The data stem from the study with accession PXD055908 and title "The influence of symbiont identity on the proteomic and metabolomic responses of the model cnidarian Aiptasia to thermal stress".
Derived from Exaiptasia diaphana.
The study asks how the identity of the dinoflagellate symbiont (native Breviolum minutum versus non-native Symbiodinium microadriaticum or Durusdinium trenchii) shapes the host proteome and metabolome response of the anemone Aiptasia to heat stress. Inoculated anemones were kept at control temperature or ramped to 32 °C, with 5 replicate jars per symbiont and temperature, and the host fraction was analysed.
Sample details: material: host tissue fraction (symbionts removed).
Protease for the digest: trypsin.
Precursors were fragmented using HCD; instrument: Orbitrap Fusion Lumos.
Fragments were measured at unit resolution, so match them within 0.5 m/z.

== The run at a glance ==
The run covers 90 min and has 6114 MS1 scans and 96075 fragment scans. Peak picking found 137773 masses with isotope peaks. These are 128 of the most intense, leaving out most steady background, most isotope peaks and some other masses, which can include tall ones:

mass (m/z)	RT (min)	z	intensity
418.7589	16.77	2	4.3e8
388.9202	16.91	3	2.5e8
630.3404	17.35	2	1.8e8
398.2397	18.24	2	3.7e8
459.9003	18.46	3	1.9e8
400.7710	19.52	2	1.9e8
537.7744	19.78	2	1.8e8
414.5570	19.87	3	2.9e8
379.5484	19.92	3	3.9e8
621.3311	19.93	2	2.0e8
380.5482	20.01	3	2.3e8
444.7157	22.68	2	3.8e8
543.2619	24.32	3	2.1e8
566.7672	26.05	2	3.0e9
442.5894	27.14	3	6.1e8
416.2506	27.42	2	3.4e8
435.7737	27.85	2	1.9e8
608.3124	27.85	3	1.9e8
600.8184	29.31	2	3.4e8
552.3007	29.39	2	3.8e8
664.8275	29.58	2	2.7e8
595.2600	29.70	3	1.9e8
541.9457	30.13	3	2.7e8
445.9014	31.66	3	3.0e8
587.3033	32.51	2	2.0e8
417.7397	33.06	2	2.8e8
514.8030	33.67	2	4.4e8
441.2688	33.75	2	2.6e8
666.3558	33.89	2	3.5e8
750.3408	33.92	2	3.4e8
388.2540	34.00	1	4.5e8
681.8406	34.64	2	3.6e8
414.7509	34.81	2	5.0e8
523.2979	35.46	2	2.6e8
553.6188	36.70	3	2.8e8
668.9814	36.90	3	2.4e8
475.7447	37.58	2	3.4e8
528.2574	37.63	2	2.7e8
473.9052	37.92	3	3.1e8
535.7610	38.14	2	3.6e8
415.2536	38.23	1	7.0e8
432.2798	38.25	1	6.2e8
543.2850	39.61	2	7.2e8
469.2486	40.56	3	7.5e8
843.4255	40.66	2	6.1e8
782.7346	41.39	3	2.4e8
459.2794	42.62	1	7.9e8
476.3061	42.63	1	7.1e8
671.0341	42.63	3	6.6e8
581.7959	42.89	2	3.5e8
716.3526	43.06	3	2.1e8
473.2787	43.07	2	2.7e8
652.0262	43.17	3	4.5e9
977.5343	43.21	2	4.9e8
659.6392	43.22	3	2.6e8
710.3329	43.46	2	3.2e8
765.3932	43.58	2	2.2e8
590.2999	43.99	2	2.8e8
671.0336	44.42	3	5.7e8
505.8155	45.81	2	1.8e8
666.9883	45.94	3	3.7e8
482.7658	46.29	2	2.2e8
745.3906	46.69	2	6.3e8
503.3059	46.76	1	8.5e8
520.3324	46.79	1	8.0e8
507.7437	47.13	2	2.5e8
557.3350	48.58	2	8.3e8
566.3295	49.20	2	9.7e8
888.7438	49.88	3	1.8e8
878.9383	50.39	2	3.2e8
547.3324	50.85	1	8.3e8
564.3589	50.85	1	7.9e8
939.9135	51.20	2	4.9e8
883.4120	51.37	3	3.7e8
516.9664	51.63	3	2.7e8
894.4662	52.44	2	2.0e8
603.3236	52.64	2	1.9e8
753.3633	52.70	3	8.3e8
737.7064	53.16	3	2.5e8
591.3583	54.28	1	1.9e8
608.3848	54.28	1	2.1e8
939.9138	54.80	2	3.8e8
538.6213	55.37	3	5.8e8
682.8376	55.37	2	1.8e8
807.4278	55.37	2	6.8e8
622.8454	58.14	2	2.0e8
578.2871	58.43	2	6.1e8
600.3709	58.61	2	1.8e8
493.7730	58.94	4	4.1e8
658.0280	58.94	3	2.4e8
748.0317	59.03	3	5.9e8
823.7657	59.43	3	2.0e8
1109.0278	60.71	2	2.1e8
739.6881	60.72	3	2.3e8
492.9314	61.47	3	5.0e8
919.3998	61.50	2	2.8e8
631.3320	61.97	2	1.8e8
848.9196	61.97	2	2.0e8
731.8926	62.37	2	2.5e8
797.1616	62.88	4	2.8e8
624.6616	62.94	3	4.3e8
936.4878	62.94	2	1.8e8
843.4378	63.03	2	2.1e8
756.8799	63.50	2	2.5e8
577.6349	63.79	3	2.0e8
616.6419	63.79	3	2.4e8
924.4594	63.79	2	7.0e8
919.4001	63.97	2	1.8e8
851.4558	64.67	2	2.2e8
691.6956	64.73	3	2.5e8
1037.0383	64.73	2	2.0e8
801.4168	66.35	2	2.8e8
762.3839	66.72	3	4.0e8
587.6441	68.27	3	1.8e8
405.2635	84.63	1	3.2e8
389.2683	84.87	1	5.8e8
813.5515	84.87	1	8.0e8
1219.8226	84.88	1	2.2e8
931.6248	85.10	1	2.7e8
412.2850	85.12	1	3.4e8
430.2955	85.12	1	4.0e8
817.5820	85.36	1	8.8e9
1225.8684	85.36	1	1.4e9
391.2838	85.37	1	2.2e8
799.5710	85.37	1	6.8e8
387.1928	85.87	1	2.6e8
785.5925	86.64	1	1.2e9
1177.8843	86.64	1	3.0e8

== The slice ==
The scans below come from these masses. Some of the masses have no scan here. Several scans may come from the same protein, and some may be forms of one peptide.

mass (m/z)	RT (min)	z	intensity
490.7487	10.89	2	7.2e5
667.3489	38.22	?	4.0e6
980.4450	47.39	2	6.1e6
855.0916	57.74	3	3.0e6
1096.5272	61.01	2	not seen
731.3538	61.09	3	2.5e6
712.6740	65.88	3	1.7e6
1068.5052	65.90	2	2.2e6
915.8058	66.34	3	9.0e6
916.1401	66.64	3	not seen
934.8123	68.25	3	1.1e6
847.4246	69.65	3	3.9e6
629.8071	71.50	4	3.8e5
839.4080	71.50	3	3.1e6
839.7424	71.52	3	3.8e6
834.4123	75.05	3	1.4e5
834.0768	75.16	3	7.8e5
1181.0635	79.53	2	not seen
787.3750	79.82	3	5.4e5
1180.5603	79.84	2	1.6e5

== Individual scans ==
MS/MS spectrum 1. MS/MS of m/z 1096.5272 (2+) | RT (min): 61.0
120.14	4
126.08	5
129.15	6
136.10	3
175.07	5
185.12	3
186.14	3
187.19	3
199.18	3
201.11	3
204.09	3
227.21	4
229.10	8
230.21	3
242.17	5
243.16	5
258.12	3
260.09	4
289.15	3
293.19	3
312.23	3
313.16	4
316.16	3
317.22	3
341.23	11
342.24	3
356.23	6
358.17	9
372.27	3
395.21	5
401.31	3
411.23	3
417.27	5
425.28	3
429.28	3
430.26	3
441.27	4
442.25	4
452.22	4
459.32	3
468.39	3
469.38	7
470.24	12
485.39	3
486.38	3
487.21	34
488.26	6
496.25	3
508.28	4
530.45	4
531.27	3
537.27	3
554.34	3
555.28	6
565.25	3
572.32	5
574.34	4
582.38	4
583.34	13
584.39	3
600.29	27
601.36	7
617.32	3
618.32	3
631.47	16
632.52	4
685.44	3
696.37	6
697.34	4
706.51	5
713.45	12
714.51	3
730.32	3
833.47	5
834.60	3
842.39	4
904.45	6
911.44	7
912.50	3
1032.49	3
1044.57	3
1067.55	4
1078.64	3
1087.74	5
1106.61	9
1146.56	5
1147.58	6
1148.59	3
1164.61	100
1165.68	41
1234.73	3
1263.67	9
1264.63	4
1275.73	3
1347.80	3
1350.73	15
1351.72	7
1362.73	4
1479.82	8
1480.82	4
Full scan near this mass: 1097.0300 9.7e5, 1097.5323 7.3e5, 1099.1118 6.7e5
Assignment: [Carbamidomethyl]-NGEELLESVPYASDTIQNR
Confidence: favoured
Alternatives: none close
Source protein: Spectrin beta chain (A0A913X4F3), if the peptide is right
Peak annotations:
mz,ion
136.10,imm. Y
175.07,y1
201.11,a2
229.10,b2
289.15,y2
341.23,b3-NH3
358.17,b3
417.27,y3
470.24,b4-NH3
487.21,b4
488.26,b4 isotope
530.45,y4
572.32,a5
582.38,b5-H2O
600.29,b5
601.36,b5 isotope
631.47,y5
685.44,a6
696.37,b6-NH3
713.45,b6
714.51,b6 isotope
833.47,y7
834.60,y7 isotope
842.39,b7
904.45,y8
911.44,b8-H2O
1067.55,y9
1146.56,y10-H2O
1147.58,y10-NH3
1148.59,y10-NH3 isotope
1164.61,y10
1165.68,y10 isotope
1263.67,y11
1264.63,y11 isotope
1350.73,y12
1351.72,y12 isotope
1479.82,y13
1480.82,y13 isotope

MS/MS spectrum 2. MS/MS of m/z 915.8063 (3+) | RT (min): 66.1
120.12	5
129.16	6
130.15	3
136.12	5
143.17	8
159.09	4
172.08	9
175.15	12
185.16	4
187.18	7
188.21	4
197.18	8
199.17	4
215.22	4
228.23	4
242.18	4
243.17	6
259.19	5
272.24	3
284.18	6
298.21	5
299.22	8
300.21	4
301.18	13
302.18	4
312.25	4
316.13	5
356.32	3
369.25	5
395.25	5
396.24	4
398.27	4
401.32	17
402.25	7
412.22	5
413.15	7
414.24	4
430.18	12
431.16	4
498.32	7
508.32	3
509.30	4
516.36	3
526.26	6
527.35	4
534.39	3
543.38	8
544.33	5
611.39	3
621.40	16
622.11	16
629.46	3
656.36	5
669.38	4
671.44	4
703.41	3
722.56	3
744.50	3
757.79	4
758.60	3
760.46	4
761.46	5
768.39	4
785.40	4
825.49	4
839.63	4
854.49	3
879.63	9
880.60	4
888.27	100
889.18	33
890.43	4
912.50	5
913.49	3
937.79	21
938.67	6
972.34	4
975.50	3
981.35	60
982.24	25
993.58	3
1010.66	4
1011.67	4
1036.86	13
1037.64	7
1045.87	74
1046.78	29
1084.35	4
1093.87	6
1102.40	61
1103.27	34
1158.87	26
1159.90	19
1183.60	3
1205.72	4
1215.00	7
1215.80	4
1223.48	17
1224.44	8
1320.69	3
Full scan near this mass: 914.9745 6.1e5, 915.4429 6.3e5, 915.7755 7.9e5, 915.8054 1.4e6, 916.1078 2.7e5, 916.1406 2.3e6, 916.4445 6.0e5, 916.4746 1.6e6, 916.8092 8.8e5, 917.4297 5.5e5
Assignment: NGEELLESVPYASDTIQNRLDIIR
Confidence: secure
Alternatives: none close
Source protein: Spectrin beta chain (A0A913X4F3)
Peak annotations:
mz,ion
136.12,imm. Y
172.08,b2
175.15,y1
301.18,b3
401.32,y3
412.22,b4-H2O
413.15,b4-NH3
430.18,b4
431.16,b4 isotope
498.32,y4-H2O
516.36,y4
526.26,b5-NH3
543.38,b5
611.39,y5-H2O
621.40,y10 2+
629.46,y5
656.36,b6
722.56,y12 2+
785.40,b7
839.63,y14 2+
888.27,y15 2+
937.79,y16 2+
981.35,y17 2+ or b18 2+
1045.87,y18 2+
1102.40,y19 2+
1158.87,y20 2+
1223.48,y21 2+

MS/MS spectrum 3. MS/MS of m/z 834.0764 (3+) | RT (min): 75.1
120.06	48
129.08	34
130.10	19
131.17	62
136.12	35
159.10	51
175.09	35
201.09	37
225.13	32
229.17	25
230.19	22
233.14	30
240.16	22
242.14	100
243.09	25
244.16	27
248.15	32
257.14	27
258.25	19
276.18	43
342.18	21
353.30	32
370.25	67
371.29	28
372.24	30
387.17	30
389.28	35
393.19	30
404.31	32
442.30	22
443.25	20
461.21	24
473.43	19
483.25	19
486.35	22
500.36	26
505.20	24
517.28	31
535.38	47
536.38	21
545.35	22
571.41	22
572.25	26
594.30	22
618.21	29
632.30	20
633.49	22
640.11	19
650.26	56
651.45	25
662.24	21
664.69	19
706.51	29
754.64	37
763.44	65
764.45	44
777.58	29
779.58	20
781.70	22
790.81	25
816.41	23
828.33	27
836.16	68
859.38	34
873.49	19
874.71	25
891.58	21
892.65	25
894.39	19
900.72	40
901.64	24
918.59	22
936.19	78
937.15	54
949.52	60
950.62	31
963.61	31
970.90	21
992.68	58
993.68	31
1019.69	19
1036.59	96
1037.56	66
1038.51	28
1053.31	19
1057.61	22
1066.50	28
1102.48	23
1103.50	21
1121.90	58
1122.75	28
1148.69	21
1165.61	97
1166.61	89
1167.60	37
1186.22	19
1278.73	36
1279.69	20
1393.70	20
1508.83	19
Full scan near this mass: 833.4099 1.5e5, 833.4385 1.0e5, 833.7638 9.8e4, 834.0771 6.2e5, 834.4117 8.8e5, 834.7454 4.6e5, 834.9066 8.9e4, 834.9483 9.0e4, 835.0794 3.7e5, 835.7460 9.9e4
Assignment: LQQFIAEYNDIESWLDMTKR
Confidence: secure
Alternatives: none close
Source protein: Spectrin beta chain (A0A913X4F3)
Peak annotations:
mz,ion
120.06,imm. F
136.12,imm. Y
159.10,imm. W
175.09,y1
225.13,b2-NH3
242.14,b2
342.18,a3
370.25,b3
404.31,y3
500.36,b4-NH3
517.28,b4
535.38,y4
536.38,y4 isotope
640.11,y10 2+
650.26,y5
651.45,y5 isotope
662.24,y16 3+
754.64,y12 2+
763.44,y6
828.33,parent-H2O 3+
836.16,y13 2+
891.58,y14-H2O 2+
900.72,y14 2+
936.19,y15 2+
949.52,y7
950.62,y7 isotope
992.68,y16 2+
1036.59,y8
1037.56,y8 isotope
1066.50,y17 2+
1165.61,y9
1166.61,y9 isotope
1278.73,y10
1279.69,y10 isotope
1393.70,y11

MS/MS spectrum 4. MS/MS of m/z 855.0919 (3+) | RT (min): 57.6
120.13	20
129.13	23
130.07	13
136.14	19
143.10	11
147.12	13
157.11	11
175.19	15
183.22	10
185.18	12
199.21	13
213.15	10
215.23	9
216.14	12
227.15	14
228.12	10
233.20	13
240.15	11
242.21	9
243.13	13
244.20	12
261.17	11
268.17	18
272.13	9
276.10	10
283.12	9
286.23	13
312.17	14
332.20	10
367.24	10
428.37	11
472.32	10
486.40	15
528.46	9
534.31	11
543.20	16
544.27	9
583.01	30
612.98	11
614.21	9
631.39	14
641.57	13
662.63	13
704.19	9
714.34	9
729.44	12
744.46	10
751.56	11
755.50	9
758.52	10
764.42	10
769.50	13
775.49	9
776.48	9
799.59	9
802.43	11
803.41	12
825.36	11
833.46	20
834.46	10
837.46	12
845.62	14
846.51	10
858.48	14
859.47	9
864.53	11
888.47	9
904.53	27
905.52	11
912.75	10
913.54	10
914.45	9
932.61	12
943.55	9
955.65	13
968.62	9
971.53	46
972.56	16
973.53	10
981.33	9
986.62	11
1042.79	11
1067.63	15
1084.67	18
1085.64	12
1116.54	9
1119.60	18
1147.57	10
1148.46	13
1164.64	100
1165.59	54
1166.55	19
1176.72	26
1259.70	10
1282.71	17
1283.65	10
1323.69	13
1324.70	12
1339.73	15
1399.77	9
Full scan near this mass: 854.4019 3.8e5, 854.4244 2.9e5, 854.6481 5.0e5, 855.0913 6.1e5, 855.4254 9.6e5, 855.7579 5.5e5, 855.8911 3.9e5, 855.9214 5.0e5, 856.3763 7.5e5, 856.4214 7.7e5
Assignment: AVTRN[Deamidated]GEELLESVPYASDTIQNR
Confidence: probable
Alternatives: none close
Source protein: Spectrin beta chain (A0A913X4F3)
Peak annotations:
mz,ion
136.14,imm. Y
175.19,y1
428.37,b4
486.40,b9 2+
583.01,y10 2+
631.39,y5
729.44,b7
833.46,y7
834.46,y7 isotope
858.48,b8
859.47,b8 isotope
904.53,y8
905.52,y8 isotope
943.55,a9
971.53,b9
972.56,b9 isotope
1067.63,y9 or b10-NH3
1084.67,b10
1085.64,b10 isotope
1147.57,y10-NH3
1164.64,y10
1165.59,y10 isotope
1282.71,b12-H2O
1283.65,b12-H2O isotope
1399.77,b13

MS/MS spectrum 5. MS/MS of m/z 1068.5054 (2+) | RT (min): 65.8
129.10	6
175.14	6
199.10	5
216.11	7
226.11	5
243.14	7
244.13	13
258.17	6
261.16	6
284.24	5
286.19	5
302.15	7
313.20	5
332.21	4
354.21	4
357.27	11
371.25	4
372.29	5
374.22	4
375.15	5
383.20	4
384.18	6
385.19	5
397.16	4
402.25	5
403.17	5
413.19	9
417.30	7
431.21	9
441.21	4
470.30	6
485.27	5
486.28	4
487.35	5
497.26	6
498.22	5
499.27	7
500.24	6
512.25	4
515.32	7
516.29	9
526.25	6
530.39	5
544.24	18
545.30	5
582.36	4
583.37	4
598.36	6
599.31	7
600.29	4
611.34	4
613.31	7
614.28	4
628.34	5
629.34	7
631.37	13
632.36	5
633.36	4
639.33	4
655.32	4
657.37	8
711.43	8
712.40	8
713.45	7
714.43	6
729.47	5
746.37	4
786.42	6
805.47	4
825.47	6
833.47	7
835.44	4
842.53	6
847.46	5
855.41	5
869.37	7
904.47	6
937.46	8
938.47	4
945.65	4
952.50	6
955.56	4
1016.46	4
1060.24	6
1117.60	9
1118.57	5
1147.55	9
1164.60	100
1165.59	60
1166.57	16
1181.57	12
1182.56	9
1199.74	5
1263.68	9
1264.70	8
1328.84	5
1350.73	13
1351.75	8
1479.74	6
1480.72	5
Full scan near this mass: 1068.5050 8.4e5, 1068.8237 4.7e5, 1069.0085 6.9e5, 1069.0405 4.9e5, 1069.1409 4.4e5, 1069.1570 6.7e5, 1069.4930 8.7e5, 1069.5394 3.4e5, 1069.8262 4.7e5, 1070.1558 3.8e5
Against scan 4, the neutral mass is about 427.26 Da lighter. Shared peaks include scan 4's y1, y5, y7, y8 and y10. Shifted by that mass: scan 4's b7 to 302.15 (b3 here), b8 to 431.21 (b4 here), b9 to 544.24 (b5 here), b10 to 657.37 (b6 here).
Assignment: N[Deamidated]GEELLESVPYASDTIQNR
Confidence: secure
Alternatives: none close
Source protein: Spectrin beta chain (A0A913X4F3)
Peak annotations:
mz,ion
175.14,y1
302.15,b3
413.19,b4-H2O
417.30,y3
431.21,b4
516.29,a5
526.25,b5-H2O
530.39,y4
544.24,b5
545.30,b5 isotope
629.34,a6
631.37,y5
639.33,b6-H2O
657.37,b6
729.47,y6-NH3
746.37,y6
786.42,b7
833.47,y7
855.41,b8-H2O
904.47,y8
955.56,b9-NH3
1147.55,y10-NH3
1164.60,y10
1165.59,y10 isotope
1263.68,y11
1264.70,y11 isotope
1350.73,y12
1351.75,y12 isotope
1479.74,y13
1480.72,y13 isotope

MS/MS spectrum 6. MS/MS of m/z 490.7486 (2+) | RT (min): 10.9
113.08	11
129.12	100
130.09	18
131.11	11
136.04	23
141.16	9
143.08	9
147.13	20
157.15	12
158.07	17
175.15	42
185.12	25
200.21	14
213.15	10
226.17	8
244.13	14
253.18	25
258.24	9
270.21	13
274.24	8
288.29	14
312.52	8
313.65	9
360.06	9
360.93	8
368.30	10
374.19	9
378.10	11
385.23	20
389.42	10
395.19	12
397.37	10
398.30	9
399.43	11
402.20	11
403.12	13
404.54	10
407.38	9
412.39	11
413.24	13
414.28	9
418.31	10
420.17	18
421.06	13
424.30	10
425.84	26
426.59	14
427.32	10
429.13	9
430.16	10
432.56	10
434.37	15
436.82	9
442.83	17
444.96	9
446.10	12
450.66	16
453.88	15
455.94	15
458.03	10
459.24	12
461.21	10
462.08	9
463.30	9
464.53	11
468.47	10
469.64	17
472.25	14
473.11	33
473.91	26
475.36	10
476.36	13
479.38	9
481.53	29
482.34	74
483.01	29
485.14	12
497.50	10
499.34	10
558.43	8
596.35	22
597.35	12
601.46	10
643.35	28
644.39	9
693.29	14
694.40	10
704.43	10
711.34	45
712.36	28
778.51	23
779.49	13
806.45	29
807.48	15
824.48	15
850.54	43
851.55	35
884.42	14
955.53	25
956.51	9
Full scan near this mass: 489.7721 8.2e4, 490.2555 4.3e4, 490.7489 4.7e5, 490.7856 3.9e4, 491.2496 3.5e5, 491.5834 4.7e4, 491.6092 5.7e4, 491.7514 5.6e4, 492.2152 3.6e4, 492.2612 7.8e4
Assignment: LRDNSGYR
Confidence: secure
Alternatives: none close
Source protein: Spectrin beta chain (A0A913X4F3)
Peak annotations:
mz,ion
136.04,imm. Y
157.15,y1-H2O
175.15,y1
253.18,b2-NH3
270.21,b2
368.30,b3-NH3
385.23,b3
395.19,y3
499.34,b4
596.35,y5
643.35,b6
644.39,b6 isotope
693.29,y6-H2O
711.34,y6
806.45,b7
807.48,b7 isotope

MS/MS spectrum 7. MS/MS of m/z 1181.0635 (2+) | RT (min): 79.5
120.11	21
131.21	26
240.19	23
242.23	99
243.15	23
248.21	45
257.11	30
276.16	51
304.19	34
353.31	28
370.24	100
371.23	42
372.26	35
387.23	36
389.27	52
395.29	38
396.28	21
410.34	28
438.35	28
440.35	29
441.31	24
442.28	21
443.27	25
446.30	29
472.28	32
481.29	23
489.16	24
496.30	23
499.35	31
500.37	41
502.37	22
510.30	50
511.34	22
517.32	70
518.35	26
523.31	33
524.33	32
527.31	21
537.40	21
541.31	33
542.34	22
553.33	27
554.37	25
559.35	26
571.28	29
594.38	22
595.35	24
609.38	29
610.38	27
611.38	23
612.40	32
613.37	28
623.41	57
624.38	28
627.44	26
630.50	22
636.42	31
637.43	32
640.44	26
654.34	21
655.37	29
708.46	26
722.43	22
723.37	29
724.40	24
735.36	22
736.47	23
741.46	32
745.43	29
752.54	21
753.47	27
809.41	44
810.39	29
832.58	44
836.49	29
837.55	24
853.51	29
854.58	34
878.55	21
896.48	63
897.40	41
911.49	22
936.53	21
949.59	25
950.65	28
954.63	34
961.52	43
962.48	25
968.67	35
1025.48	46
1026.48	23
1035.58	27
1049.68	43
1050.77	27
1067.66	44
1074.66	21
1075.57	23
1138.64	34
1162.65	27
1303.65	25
Assignment: LQQFIAEYNDIESWLDM[Oxidation]TK via the M+1 peak
Confidence: secure
Alternatives: none close
Source protein: Spectrin beta chain (A0A913X4F3)
Peak annotations:
mz,ion
120.11,imm. F
242.23,b2
248.21,y2
353.31,b3-NH3
370.24,b3
395.29,y3
499.35,b4-H2O
510.30,y4
511.34,y4 isotope
517.32,b4
518.35,b4 isotope
612.40,b5-H2O
623.41,y5
624.38,y5 isotope
627.44,y10 2+
630.50,b5
809.41,y6
810.39,y6 isotope
896.48,y7
897.40,y7 isotope
1025.48,y8
1026.48,y8 isotope
1138.64,y9

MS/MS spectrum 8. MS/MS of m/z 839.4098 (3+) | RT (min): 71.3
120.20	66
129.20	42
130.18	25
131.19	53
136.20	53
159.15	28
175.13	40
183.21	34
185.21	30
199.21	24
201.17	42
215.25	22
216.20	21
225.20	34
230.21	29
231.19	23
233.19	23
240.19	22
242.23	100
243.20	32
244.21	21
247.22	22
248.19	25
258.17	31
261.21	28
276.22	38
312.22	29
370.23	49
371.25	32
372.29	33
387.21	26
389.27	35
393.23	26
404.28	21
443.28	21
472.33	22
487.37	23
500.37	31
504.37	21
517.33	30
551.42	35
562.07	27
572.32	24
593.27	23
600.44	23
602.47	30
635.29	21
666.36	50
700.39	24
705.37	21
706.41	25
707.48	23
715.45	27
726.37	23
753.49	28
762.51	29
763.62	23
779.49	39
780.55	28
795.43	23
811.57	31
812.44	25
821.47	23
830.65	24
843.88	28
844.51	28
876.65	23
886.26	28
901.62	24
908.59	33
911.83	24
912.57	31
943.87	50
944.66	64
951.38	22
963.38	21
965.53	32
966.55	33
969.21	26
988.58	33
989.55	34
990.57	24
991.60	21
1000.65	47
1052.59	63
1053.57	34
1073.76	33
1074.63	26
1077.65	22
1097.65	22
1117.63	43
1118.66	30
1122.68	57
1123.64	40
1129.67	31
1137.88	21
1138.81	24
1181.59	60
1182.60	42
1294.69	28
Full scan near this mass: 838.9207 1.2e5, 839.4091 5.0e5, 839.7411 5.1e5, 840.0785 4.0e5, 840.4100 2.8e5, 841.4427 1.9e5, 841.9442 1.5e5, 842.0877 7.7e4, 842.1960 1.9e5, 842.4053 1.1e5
Against scan 3, the neutral mass is about 16.00 Da heavier. Recurring here: that scan's b2, b3, b4, y1 and y3. Moved by the same mass: that scan's y4 to 551.42, y5 to 666.36, y6 to 779.49, y7 to 965.53, y8 to 1052.59.
Assignment: LQQFIAEYNDIESWLDM[Oxidation]TKR
Confidence: secure
Alternatives: none close
Source protein: Spectrin beta chain (A0A913X4F3)
Peak annotations:
mz,ion
120.20,imm. F
136.20,imm. Y
159.15,imm. W
175.13,y1
225.20,b2-NH3
242.23,b2
276.22,y4 2+
370.23,b3
404.28,y3
517.33,b4
551.42,y4
666.36,y5
705.37,y11 2+
762.51,y12 2+
779.49,y6
843.88,y13 2+
908.59,y14 2+
943.87,y15 2+
965.53,y7
1000.65,y16 2+
1052.59,y8
1053.57,y8 isotope
1181.59,y9
1182.60,y9 isotope
1294.69,y10

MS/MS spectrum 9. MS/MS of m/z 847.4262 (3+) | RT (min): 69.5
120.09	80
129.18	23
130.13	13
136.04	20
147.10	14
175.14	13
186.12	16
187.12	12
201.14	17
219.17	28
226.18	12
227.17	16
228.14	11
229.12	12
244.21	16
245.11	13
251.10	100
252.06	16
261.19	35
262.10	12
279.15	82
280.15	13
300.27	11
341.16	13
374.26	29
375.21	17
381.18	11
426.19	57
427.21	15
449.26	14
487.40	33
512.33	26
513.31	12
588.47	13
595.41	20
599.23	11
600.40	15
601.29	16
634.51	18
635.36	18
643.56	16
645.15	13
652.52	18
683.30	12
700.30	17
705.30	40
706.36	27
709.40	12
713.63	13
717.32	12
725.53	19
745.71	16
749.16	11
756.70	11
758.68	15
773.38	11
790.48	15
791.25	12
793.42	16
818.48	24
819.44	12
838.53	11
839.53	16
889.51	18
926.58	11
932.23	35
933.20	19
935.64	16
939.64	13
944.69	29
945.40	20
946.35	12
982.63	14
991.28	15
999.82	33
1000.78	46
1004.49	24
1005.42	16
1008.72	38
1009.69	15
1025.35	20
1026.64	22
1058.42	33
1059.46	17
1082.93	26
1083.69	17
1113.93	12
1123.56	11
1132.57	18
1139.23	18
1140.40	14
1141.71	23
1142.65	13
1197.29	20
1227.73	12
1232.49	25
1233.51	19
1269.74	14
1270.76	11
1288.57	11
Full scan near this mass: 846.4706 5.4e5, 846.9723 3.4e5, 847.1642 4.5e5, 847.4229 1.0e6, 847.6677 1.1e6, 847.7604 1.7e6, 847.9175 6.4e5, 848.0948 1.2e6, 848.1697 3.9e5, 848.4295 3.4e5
Assignment: DYFVQSTDYGHDLNTAIILLNK
Confidence: secure
Alternatives: none close
Source protein: Spectrin beta chain (A0A913X4F3)
Peak annotations:
mz,ion
120.09,imm. F
129.18,y1-H2O
136.04,imm. Y
147.10,y1
244.21,y2-NH3 or y4 2+
251.10,a2
261.19,y2
279.15,b2
374.26,y3
426.19,b3
427.21,b3 isotope
487.40,y4
600.40,y5
713.63,y6
944.69,y17 2+
982.63,y9-NH3
999.82,y9 or y18-H2O 2+
1008.72,y18 2+
1058.42,y19 2+
1227.73,y11

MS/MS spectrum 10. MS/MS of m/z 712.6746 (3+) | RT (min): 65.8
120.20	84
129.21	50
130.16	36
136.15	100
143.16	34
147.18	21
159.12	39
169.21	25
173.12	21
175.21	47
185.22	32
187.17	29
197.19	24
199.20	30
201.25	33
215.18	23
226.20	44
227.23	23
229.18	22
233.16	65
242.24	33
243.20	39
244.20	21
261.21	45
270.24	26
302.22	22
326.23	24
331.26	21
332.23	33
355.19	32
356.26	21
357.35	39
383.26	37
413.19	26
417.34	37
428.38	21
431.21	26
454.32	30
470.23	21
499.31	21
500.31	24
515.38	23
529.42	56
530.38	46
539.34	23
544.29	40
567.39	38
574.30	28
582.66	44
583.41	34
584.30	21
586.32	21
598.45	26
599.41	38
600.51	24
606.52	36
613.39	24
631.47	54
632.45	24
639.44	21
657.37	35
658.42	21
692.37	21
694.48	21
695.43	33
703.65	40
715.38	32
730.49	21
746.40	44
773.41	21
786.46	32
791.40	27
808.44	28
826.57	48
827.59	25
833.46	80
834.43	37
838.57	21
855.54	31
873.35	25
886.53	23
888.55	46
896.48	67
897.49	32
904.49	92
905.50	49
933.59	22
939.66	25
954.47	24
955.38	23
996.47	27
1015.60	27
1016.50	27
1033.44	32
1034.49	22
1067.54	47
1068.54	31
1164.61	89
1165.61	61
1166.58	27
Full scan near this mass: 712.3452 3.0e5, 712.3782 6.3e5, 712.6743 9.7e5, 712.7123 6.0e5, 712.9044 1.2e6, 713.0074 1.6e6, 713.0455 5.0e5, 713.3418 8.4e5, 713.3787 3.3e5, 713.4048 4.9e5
The same neutral mass as scan 5, in a different charge state and at about the same time. The peaks in common include scan 5's y1, y3, y4, y5, y6, y7, y8 and y10.
Assignment: N[Deamidated]GEELLESVPYASDTIQNR
Confidence: secure
Alternatives: none close
Source protein: Spectrin beta chain (A0A913X4F3)
Peak annotations:
mz,ion
136.15,imm. Y
173.12,b2
175.21,y1
302.22,b3
413.19,b4-H2O
417.34,y3
431.21,b4
530.38,y4
544.29,b5
613.39,y5-H2O
631.47,y5
639.44,b6-H2O
657.37,b6
746.40,y6
786.46,b7
833.46,y7
834.43,y7 isotope
873.35,b8
886.53,y8-H2O
904.49,y8
905.50,y8 isotope
954.47,b9-H2O
1067.54,y9
1068.54,y9 isotope
1164.61,y10
1165.61,y10 isotope

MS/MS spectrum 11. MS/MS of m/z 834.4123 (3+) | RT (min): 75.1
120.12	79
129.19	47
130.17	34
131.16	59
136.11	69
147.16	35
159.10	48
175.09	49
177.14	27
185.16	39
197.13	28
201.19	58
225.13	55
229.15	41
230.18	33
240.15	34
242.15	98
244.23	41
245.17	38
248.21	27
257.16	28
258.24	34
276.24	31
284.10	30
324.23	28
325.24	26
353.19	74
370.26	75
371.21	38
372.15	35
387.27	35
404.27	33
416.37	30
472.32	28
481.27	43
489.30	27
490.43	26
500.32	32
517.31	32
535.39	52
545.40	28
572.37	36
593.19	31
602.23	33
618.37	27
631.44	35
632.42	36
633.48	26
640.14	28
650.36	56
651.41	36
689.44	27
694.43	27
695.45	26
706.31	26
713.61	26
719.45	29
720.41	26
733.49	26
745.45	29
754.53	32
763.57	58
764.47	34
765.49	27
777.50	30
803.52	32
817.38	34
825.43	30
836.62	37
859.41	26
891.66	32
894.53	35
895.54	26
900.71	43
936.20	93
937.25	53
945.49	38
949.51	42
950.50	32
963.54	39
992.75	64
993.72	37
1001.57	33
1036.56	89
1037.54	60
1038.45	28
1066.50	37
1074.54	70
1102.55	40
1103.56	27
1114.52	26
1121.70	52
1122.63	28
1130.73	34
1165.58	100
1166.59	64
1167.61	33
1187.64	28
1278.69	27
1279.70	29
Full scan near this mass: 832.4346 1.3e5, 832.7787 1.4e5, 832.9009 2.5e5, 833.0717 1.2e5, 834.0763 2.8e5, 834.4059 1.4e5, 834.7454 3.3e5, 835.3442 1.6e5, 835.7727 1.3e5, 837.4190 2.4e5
Assignment: LQQFIAEYNDIESWLDMTKR via the M+1 peak
Confidence: probable
Alternatives: none close
Source protein: Spectrin beta chain (A0A913X4F3)
Peak annotations:
mz,ion
120.12,imm. F
136.11,imm. Y
159.10,imm. W
175.09,y1
242.15,b2
370.26,b3
404.27,y3
489.30,a4
517.31,b4
535.39,y4
640.14,y10 2+
650.36,y5
745.45,y6-H2O or y12-H2O 2+
754.53,y12 2+
763.57,y6
764.47,y6 isotope
900.71,y14 2+
936.20,y15 2+
949.51,y7
950.50,y7 isotope
992.75,y16 2+
1036.56,y8
1037.54,y8 isotope
1066.50,y17 2+
1165.58,y9
1166.59,y9 isotope
1278.69,y10

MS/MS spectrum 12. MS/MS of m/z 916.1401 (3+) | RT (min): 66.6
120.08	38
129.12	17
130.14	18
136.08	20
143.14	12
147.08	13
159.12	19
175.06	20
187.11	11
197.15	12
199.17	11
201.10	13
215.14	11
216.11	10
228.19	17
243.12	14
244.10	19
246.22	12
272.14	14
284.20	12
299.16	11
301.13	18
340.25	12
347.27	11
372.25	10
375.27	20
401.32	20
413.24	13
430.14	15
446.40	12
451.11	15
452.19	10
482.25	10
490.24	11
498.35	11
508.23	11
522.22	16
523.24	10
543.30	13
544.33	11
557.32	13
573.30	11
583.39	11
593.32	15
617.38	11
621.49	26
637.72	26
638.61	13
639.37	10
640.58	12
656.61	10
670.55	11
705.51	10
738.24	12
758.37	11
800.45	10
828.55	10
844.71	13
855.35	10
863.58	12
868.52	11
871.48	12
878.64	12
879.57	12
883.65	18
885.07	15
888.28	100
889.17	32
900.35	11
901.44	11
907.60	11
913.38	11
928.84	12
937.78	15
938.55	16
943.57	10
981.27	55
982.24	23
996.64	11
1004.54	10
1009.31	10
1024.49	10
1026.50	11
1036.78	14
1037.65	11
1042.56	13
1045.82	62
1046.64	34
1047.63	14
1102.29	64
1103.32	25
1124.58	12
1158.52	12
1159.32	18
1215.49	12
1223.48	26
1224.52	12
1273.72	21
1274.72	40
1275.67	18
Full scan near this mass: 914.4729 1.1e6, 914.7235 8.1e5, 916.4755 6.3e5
Assignment: NGEELLESVPYASDTIQNRLDIIR via the M+1 peak
Confidence: probable
Alternatives: none close
Source protein: Spectrin beta chain (A0A913X4F3)
Peak annotations:
mz,ion
136.08,imm. Y
175.06,y1
301.13,b3
401.32,y3
430.14,b4
498.35,y4-H2O
543.30,b5
855.35,b8-NH3
888.28,y15 2+
937.78,y16 2+
981.27,y17 2+ or b18 2+
1045.82,y18 2+
1102.29,y19 2+
1223.48,y21 2+

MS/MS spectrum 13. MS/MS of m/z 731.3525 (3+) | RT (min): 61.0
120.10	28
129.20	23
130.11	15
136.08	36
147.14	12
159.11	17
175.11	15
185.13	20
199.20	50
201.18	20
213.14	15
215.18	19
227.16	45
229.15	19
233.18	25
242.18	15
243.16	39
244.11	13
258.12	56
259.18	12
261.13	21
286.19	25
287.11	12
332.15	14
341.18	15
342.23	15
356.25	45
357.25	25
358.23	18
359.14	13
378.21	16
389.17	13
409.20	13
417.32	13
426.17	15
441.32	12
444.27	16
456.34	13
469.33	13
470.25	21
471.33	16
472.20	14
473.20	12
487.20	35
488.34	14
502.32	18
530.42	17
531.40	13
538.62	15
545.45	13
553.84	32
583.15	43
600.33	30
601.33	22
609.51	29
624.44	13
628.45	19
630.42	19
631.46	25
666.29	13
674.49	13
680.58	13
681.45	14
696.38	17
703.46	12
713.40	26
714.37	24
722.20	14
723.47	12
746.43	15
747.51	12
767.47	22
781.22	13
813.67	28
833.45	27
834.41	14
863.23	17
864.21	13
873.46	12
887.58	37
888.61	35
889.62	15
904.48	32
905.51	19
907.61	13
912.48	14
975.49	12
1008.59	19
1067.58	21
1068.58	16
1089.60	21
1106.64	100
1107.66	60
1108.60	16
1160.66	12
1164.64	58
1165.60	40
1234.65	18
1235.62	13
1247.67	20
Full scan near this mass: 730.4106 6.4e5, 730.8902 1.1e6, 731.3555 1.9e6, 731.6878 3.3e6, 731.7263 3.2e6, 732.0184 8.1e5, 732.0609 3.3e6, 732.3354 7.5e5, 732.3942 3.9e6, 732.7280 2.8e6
Against scan 10, the neutral mass is about 56.03 Da heavier. The peaks in common include that scan's y3, y4, y5, y6, y7, y8, y9 and y10. Moved by the same mass: that scan's b2 to 229.15, b4 to 487.20, b5 to 600.33, b6 to 713.40.
Assignment: [Carbamidomethyl]-NGEELLESVPYASDTIQNR
Confidence: favoured
Alternatives: none close
Source protein: Spectrin beta chain (A0A913X4F3), if the peptide is right
Peak annotations:
mz,ion
136.08,imm. Y
175.11,y1
201.18,a2
229.15,b2
341.18,b3-NH3
417.32,y3
470.25,b4-NH3
487.20,b4
488.34,b4 isotope
530.42,y4
583.15,y10 2+
600.33,b5
631.46,y5
680.58,b12 2+
696.38,b6-NH3
713.40,b6
746.43,y6
833.45,y7
834.41,y7 isotope
904.48,y8
905.51,y8 isotope
912.48,b8-NH3
1067.58,y9
1068.58,y9 isotope
1164.64,y10
1165.60,y10 isotope

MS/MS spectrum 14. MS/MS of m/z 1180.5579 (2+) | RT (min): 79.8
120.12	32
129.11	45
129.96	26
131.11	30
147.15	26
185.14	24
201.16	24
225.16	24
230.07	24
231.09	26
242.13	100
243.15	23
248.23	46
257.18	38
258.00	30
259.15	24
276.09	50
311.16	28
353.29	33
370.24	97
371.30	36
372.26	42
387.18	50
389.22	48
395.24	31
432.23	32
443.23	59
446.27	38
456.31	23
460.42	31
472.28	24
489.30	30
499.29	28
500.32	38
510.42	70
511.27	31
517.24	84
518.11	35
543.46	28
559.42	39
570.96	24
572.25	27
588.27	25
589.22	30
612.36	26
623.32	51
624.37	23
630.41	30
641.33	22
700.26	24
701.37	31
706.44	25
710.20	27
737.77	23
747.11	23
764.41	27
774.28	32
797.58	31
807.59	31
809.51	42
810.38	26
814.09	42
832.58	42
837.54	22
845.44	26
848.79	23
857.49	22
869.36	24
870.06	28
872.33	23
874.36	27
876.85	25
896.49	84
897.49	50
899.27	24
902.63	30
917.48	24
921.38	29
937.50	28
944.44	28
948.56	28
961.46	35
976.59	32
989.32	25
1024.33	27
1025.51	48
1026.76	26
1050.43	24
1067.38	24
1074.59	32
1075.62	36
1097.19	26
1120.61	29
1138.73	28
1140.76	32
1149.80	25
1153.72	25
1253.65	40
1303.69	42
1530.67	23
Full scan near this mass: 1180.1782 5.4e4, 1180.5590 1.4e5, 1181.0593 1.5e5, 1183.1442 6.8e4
Against scan 8, the neutral mass is about 156.11 Da lighter. The peaks in common include scan 8's b2, b3 and b4. Moved by the same mass: that scan's y3 to 248.23 (y2 here), y4 to 395.24 (y3 here), y5 to 510.42 (y4 here), y6 to 623.32 (y5 here), y7 to 809.51 (y6 here).
Assignment: LQQFIAEYNDIESWLDM[Oxidation]TK
Confidence: secure
Alternatives: none close
Source protein: Spectrin beta chain (A0A913X4F3)
Peak annotations:
mz,ion
120.12,imm. F
129.11,y1-H2O
147.15,y1
225.16,b2-NH3
231.09,y2-NH3
242.13,b2
248.23,y2
370.24,b3
395.24,y3
489.30,a4
499.29,b4-H2O
500.32,b4-NH3
510.42,y4
511.27,y4 isotope
517.24,b4
518.11,b4 isotope
612.36,b5-H2O
623.32,y5
624.37,y5 isotope
630.41,b5
701.37,b6
809.51,y6
810.38,y6 isotope
896.49,y7
897.49,y7 isotope
1025.51,y8
1120.61,y9-H2O
1138.73,y9
1253.65,y10
1530.67,y12

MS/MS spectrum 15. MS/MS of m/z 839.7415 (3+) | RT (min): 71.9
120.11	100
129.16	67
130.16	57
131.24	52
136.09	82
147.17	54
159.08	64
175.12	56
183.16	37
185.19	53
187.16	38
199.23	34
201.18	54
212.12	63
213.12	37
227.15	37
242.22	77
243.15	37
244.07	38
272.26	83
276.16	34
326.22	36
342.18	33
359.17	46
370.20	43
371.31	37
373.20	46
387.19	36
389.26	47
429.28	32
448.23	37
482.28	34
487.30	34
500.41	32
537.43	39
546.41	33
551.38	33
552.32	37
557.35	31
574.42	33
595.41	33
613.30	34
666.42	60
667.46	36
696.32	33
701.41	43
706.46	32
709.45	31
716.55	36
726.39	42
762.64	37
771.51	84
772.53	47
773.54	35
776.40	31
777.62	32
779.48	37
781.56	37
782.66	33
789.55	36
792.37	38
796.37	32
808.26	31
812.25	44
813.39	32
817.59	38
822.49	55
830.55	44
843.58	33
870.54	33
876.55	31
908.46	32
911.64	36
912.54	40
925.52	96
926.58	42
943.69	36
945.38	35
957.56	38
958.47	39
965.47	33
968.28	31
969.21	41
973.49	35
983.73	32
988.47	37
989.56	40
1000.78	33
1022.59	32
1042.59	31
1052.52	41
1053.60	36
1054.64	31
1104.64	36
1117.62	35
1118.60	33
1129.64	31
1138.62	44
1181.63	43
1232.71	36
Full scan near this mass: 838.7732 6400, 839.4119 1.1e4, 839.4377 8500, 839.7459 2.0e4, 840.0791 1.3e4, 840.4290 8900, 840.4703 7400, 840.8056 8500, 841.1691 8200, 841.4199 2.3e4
Assignment: LQQFIAEYNDIESWLDM[Oxidation]TKR via the M+1 peak
Confidence: secure
Alternatives: none close
Source protein: Spectrin beta chain (A0A913X4F3)
Peak annotations:
mz,ion
120.11,imm. F
136.09,imm. Y
159.08,imm. W
175.12,y1
242.22,b2
370.20,b3
551.38,y4
666.42,y5
701.41,b6
762.64,y12 2+
776.40,b13 2+
779.48,y6
830.55,b7
908.46,y14 2+
965.47,y7
983.73,b16 2+
1000.78,y16 2+
1052.52,y8
1181.63,y9

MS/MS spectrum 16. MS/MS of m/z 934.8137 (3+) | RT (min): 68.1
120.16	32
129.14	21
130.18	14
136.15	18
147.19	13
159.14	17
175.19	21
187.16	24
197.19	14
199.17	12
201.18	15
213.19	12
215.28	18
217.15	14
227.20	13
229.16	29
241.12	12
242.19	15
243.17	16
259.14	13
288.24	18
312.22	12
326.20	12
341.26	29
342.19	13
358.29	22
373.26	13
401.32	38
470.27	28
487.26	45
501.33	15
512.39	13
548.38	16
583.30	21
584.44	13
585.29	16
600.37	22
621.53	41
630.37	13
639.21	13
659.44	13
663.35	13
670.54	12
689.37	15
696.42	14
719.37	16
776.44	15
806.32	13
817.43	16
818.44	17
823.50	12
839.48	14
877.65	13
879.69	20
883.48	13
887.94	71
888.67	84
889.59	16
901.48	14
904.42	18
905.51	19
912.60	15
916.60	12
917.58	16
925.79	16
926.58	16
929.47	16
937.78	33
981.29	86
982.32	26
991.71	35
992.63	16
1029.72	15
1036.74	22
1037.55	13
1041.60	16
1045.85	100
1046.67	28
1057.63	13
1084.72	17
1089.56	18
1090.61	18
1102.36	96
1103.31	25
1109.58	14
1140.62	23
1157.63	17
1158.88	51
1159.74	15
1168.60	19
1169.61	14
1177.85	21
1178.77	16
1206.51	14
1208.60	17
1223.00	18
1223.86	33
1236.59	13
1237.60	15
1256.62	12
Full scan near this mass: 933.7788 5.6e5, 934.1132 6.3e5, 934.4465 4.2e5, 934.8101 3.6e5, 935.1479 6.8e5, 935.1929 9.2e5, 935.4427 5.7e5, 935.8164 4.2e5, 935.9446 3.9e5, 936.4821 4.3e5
Assignment: [Carbamidomethyl]-NGEELLESVPYASDTIQNRLDIIR
Confidence: uncertain
Alternatives: NGE[Carbamidomethyl]ELLESVPYASDTIQNRLDIIR (outside chance)
Same sequence; the site is what is uncertain.
Source protein: Spectrin beta chain (A0A913X4F3), if the peptide is right
Peak annotations, assuming the first:
mz,ion
136.15,imm. Y
175.19,y1
201.18,a2 or y3 2+
229.16,b2
288.24,y2
358.29,b3
401.32,y3
470.27,b4-NH3
487.26,b4
583.30,b5-NH3
600.37,b5
621.53,y10 2+
696.42,b6-NH3
839.48,y14 2+
887.94,y15 2+
888.67,b16 2+
901.48,a8
929.47,b8
937.78,y16 2+
981.29,y17 2+
1045.85,y18 2+
1102.36,y19 2+
1140.62,y9
1158.88,y20 2+

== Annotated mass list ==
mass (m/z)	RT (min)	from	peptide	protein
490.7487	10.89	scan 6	LRDNSGYR	Spectrin beta chain (A0A913X4F3)
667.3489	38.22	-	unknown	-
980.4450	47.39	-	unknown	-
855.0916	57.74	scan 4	AVTRN[Deamidated]GEELLESVPYASDTIQNR	Spectrin beta chain (A0A913X4F3)
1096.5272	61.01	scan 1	[Carbamidomethyl]-NGEELLESVPYASDTIQNR (uncertain)	Spectrin beta chain (A0A913X4F3), if the peptide is right
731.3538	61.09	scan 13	[Carbamidomethyl]-NGEELLESVPYASDTIQNR (uncertain)	Spectrin beta chain (A0A913X4F3), if the peptide is right
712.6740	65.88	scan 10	N[Deamidated]GEELLESVPYASDTIQNR	Spectrin beta chain (A0A913X4F3)
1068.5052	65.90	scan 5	N[Deamidated]GEELLESVPYASDTIQNR	Spectrin beta chain (A0A913X4F3)
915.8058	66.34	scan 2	NGEELLESVPYASDTIQNRLDIIR	Spectrin beta chain (A0A913X4F3)
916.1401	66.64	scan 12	NGEELLESVPYASDTIQNRLDIIR via the M+1 peak	Spectrin beta chain (A0A913X4F3)
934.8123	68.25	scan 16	[Carbamidomethyl]-NGEELLESVPYASDTIQNRLDIIR (only a guess)	Spectrin beta chain (A0A913X4F3), if the peptide is right
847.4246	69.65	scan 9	DYFVQSTDYGHDLNTAIILLNK	Spectrin beta chain (A0A913X4F3)
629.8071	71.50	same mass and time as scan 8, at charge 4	LQQFIAEYNDIESWLDM[Oxidation]TKR	Spectrin beta chain (A0A913X4F3)
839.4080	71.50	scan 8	LQQFIAEYNDIESWLDM[Oxidation]TKR	Spectrin beta chain (A0A913X4F3)
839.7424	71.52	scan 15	LQQFIAEYNDIESWLDM[Oxidation]TKR via the M+1 peak	Spectrin beta chain (A0A913X4F3)
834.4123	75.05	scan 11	LQQFIAEYNDIESWLDMTKR via the M+1 peak	Spectrin beta chain (A0A913X4F3)
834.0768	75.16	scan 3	LQQFIAEYNDIESWLDMTKR	Spectrin beta chain (A0A913X4F3)
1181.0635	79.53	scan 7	LQQFIAEYNDIESWLDM[Oxidation]TK via the M+1 peak	Spectrin beta chain (A0A913X4F3)
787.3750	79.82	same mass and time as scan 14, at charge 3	LQQFIAEYNDIESWLDM[Oxidation]TK	Spectrin beta chain (A0A913X4F3)
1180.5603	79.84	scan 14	LQQFIAEYNDIESWLDM[Oxidation]TK	Spectrin beta chain (A0A913X4F3)

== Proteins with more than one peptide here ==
- Scans 2, 3, 4, 5, 6, 7, 8, 9, 10, 11, 12, 14 and 15: 7 peptides of Spectrin beta chain (A0A913X4F3). These scans cover residues 696-717, 734-761, 767-774 and 784-803 of its 2353 residues. Scans 1, 13 and 16 may belong here too.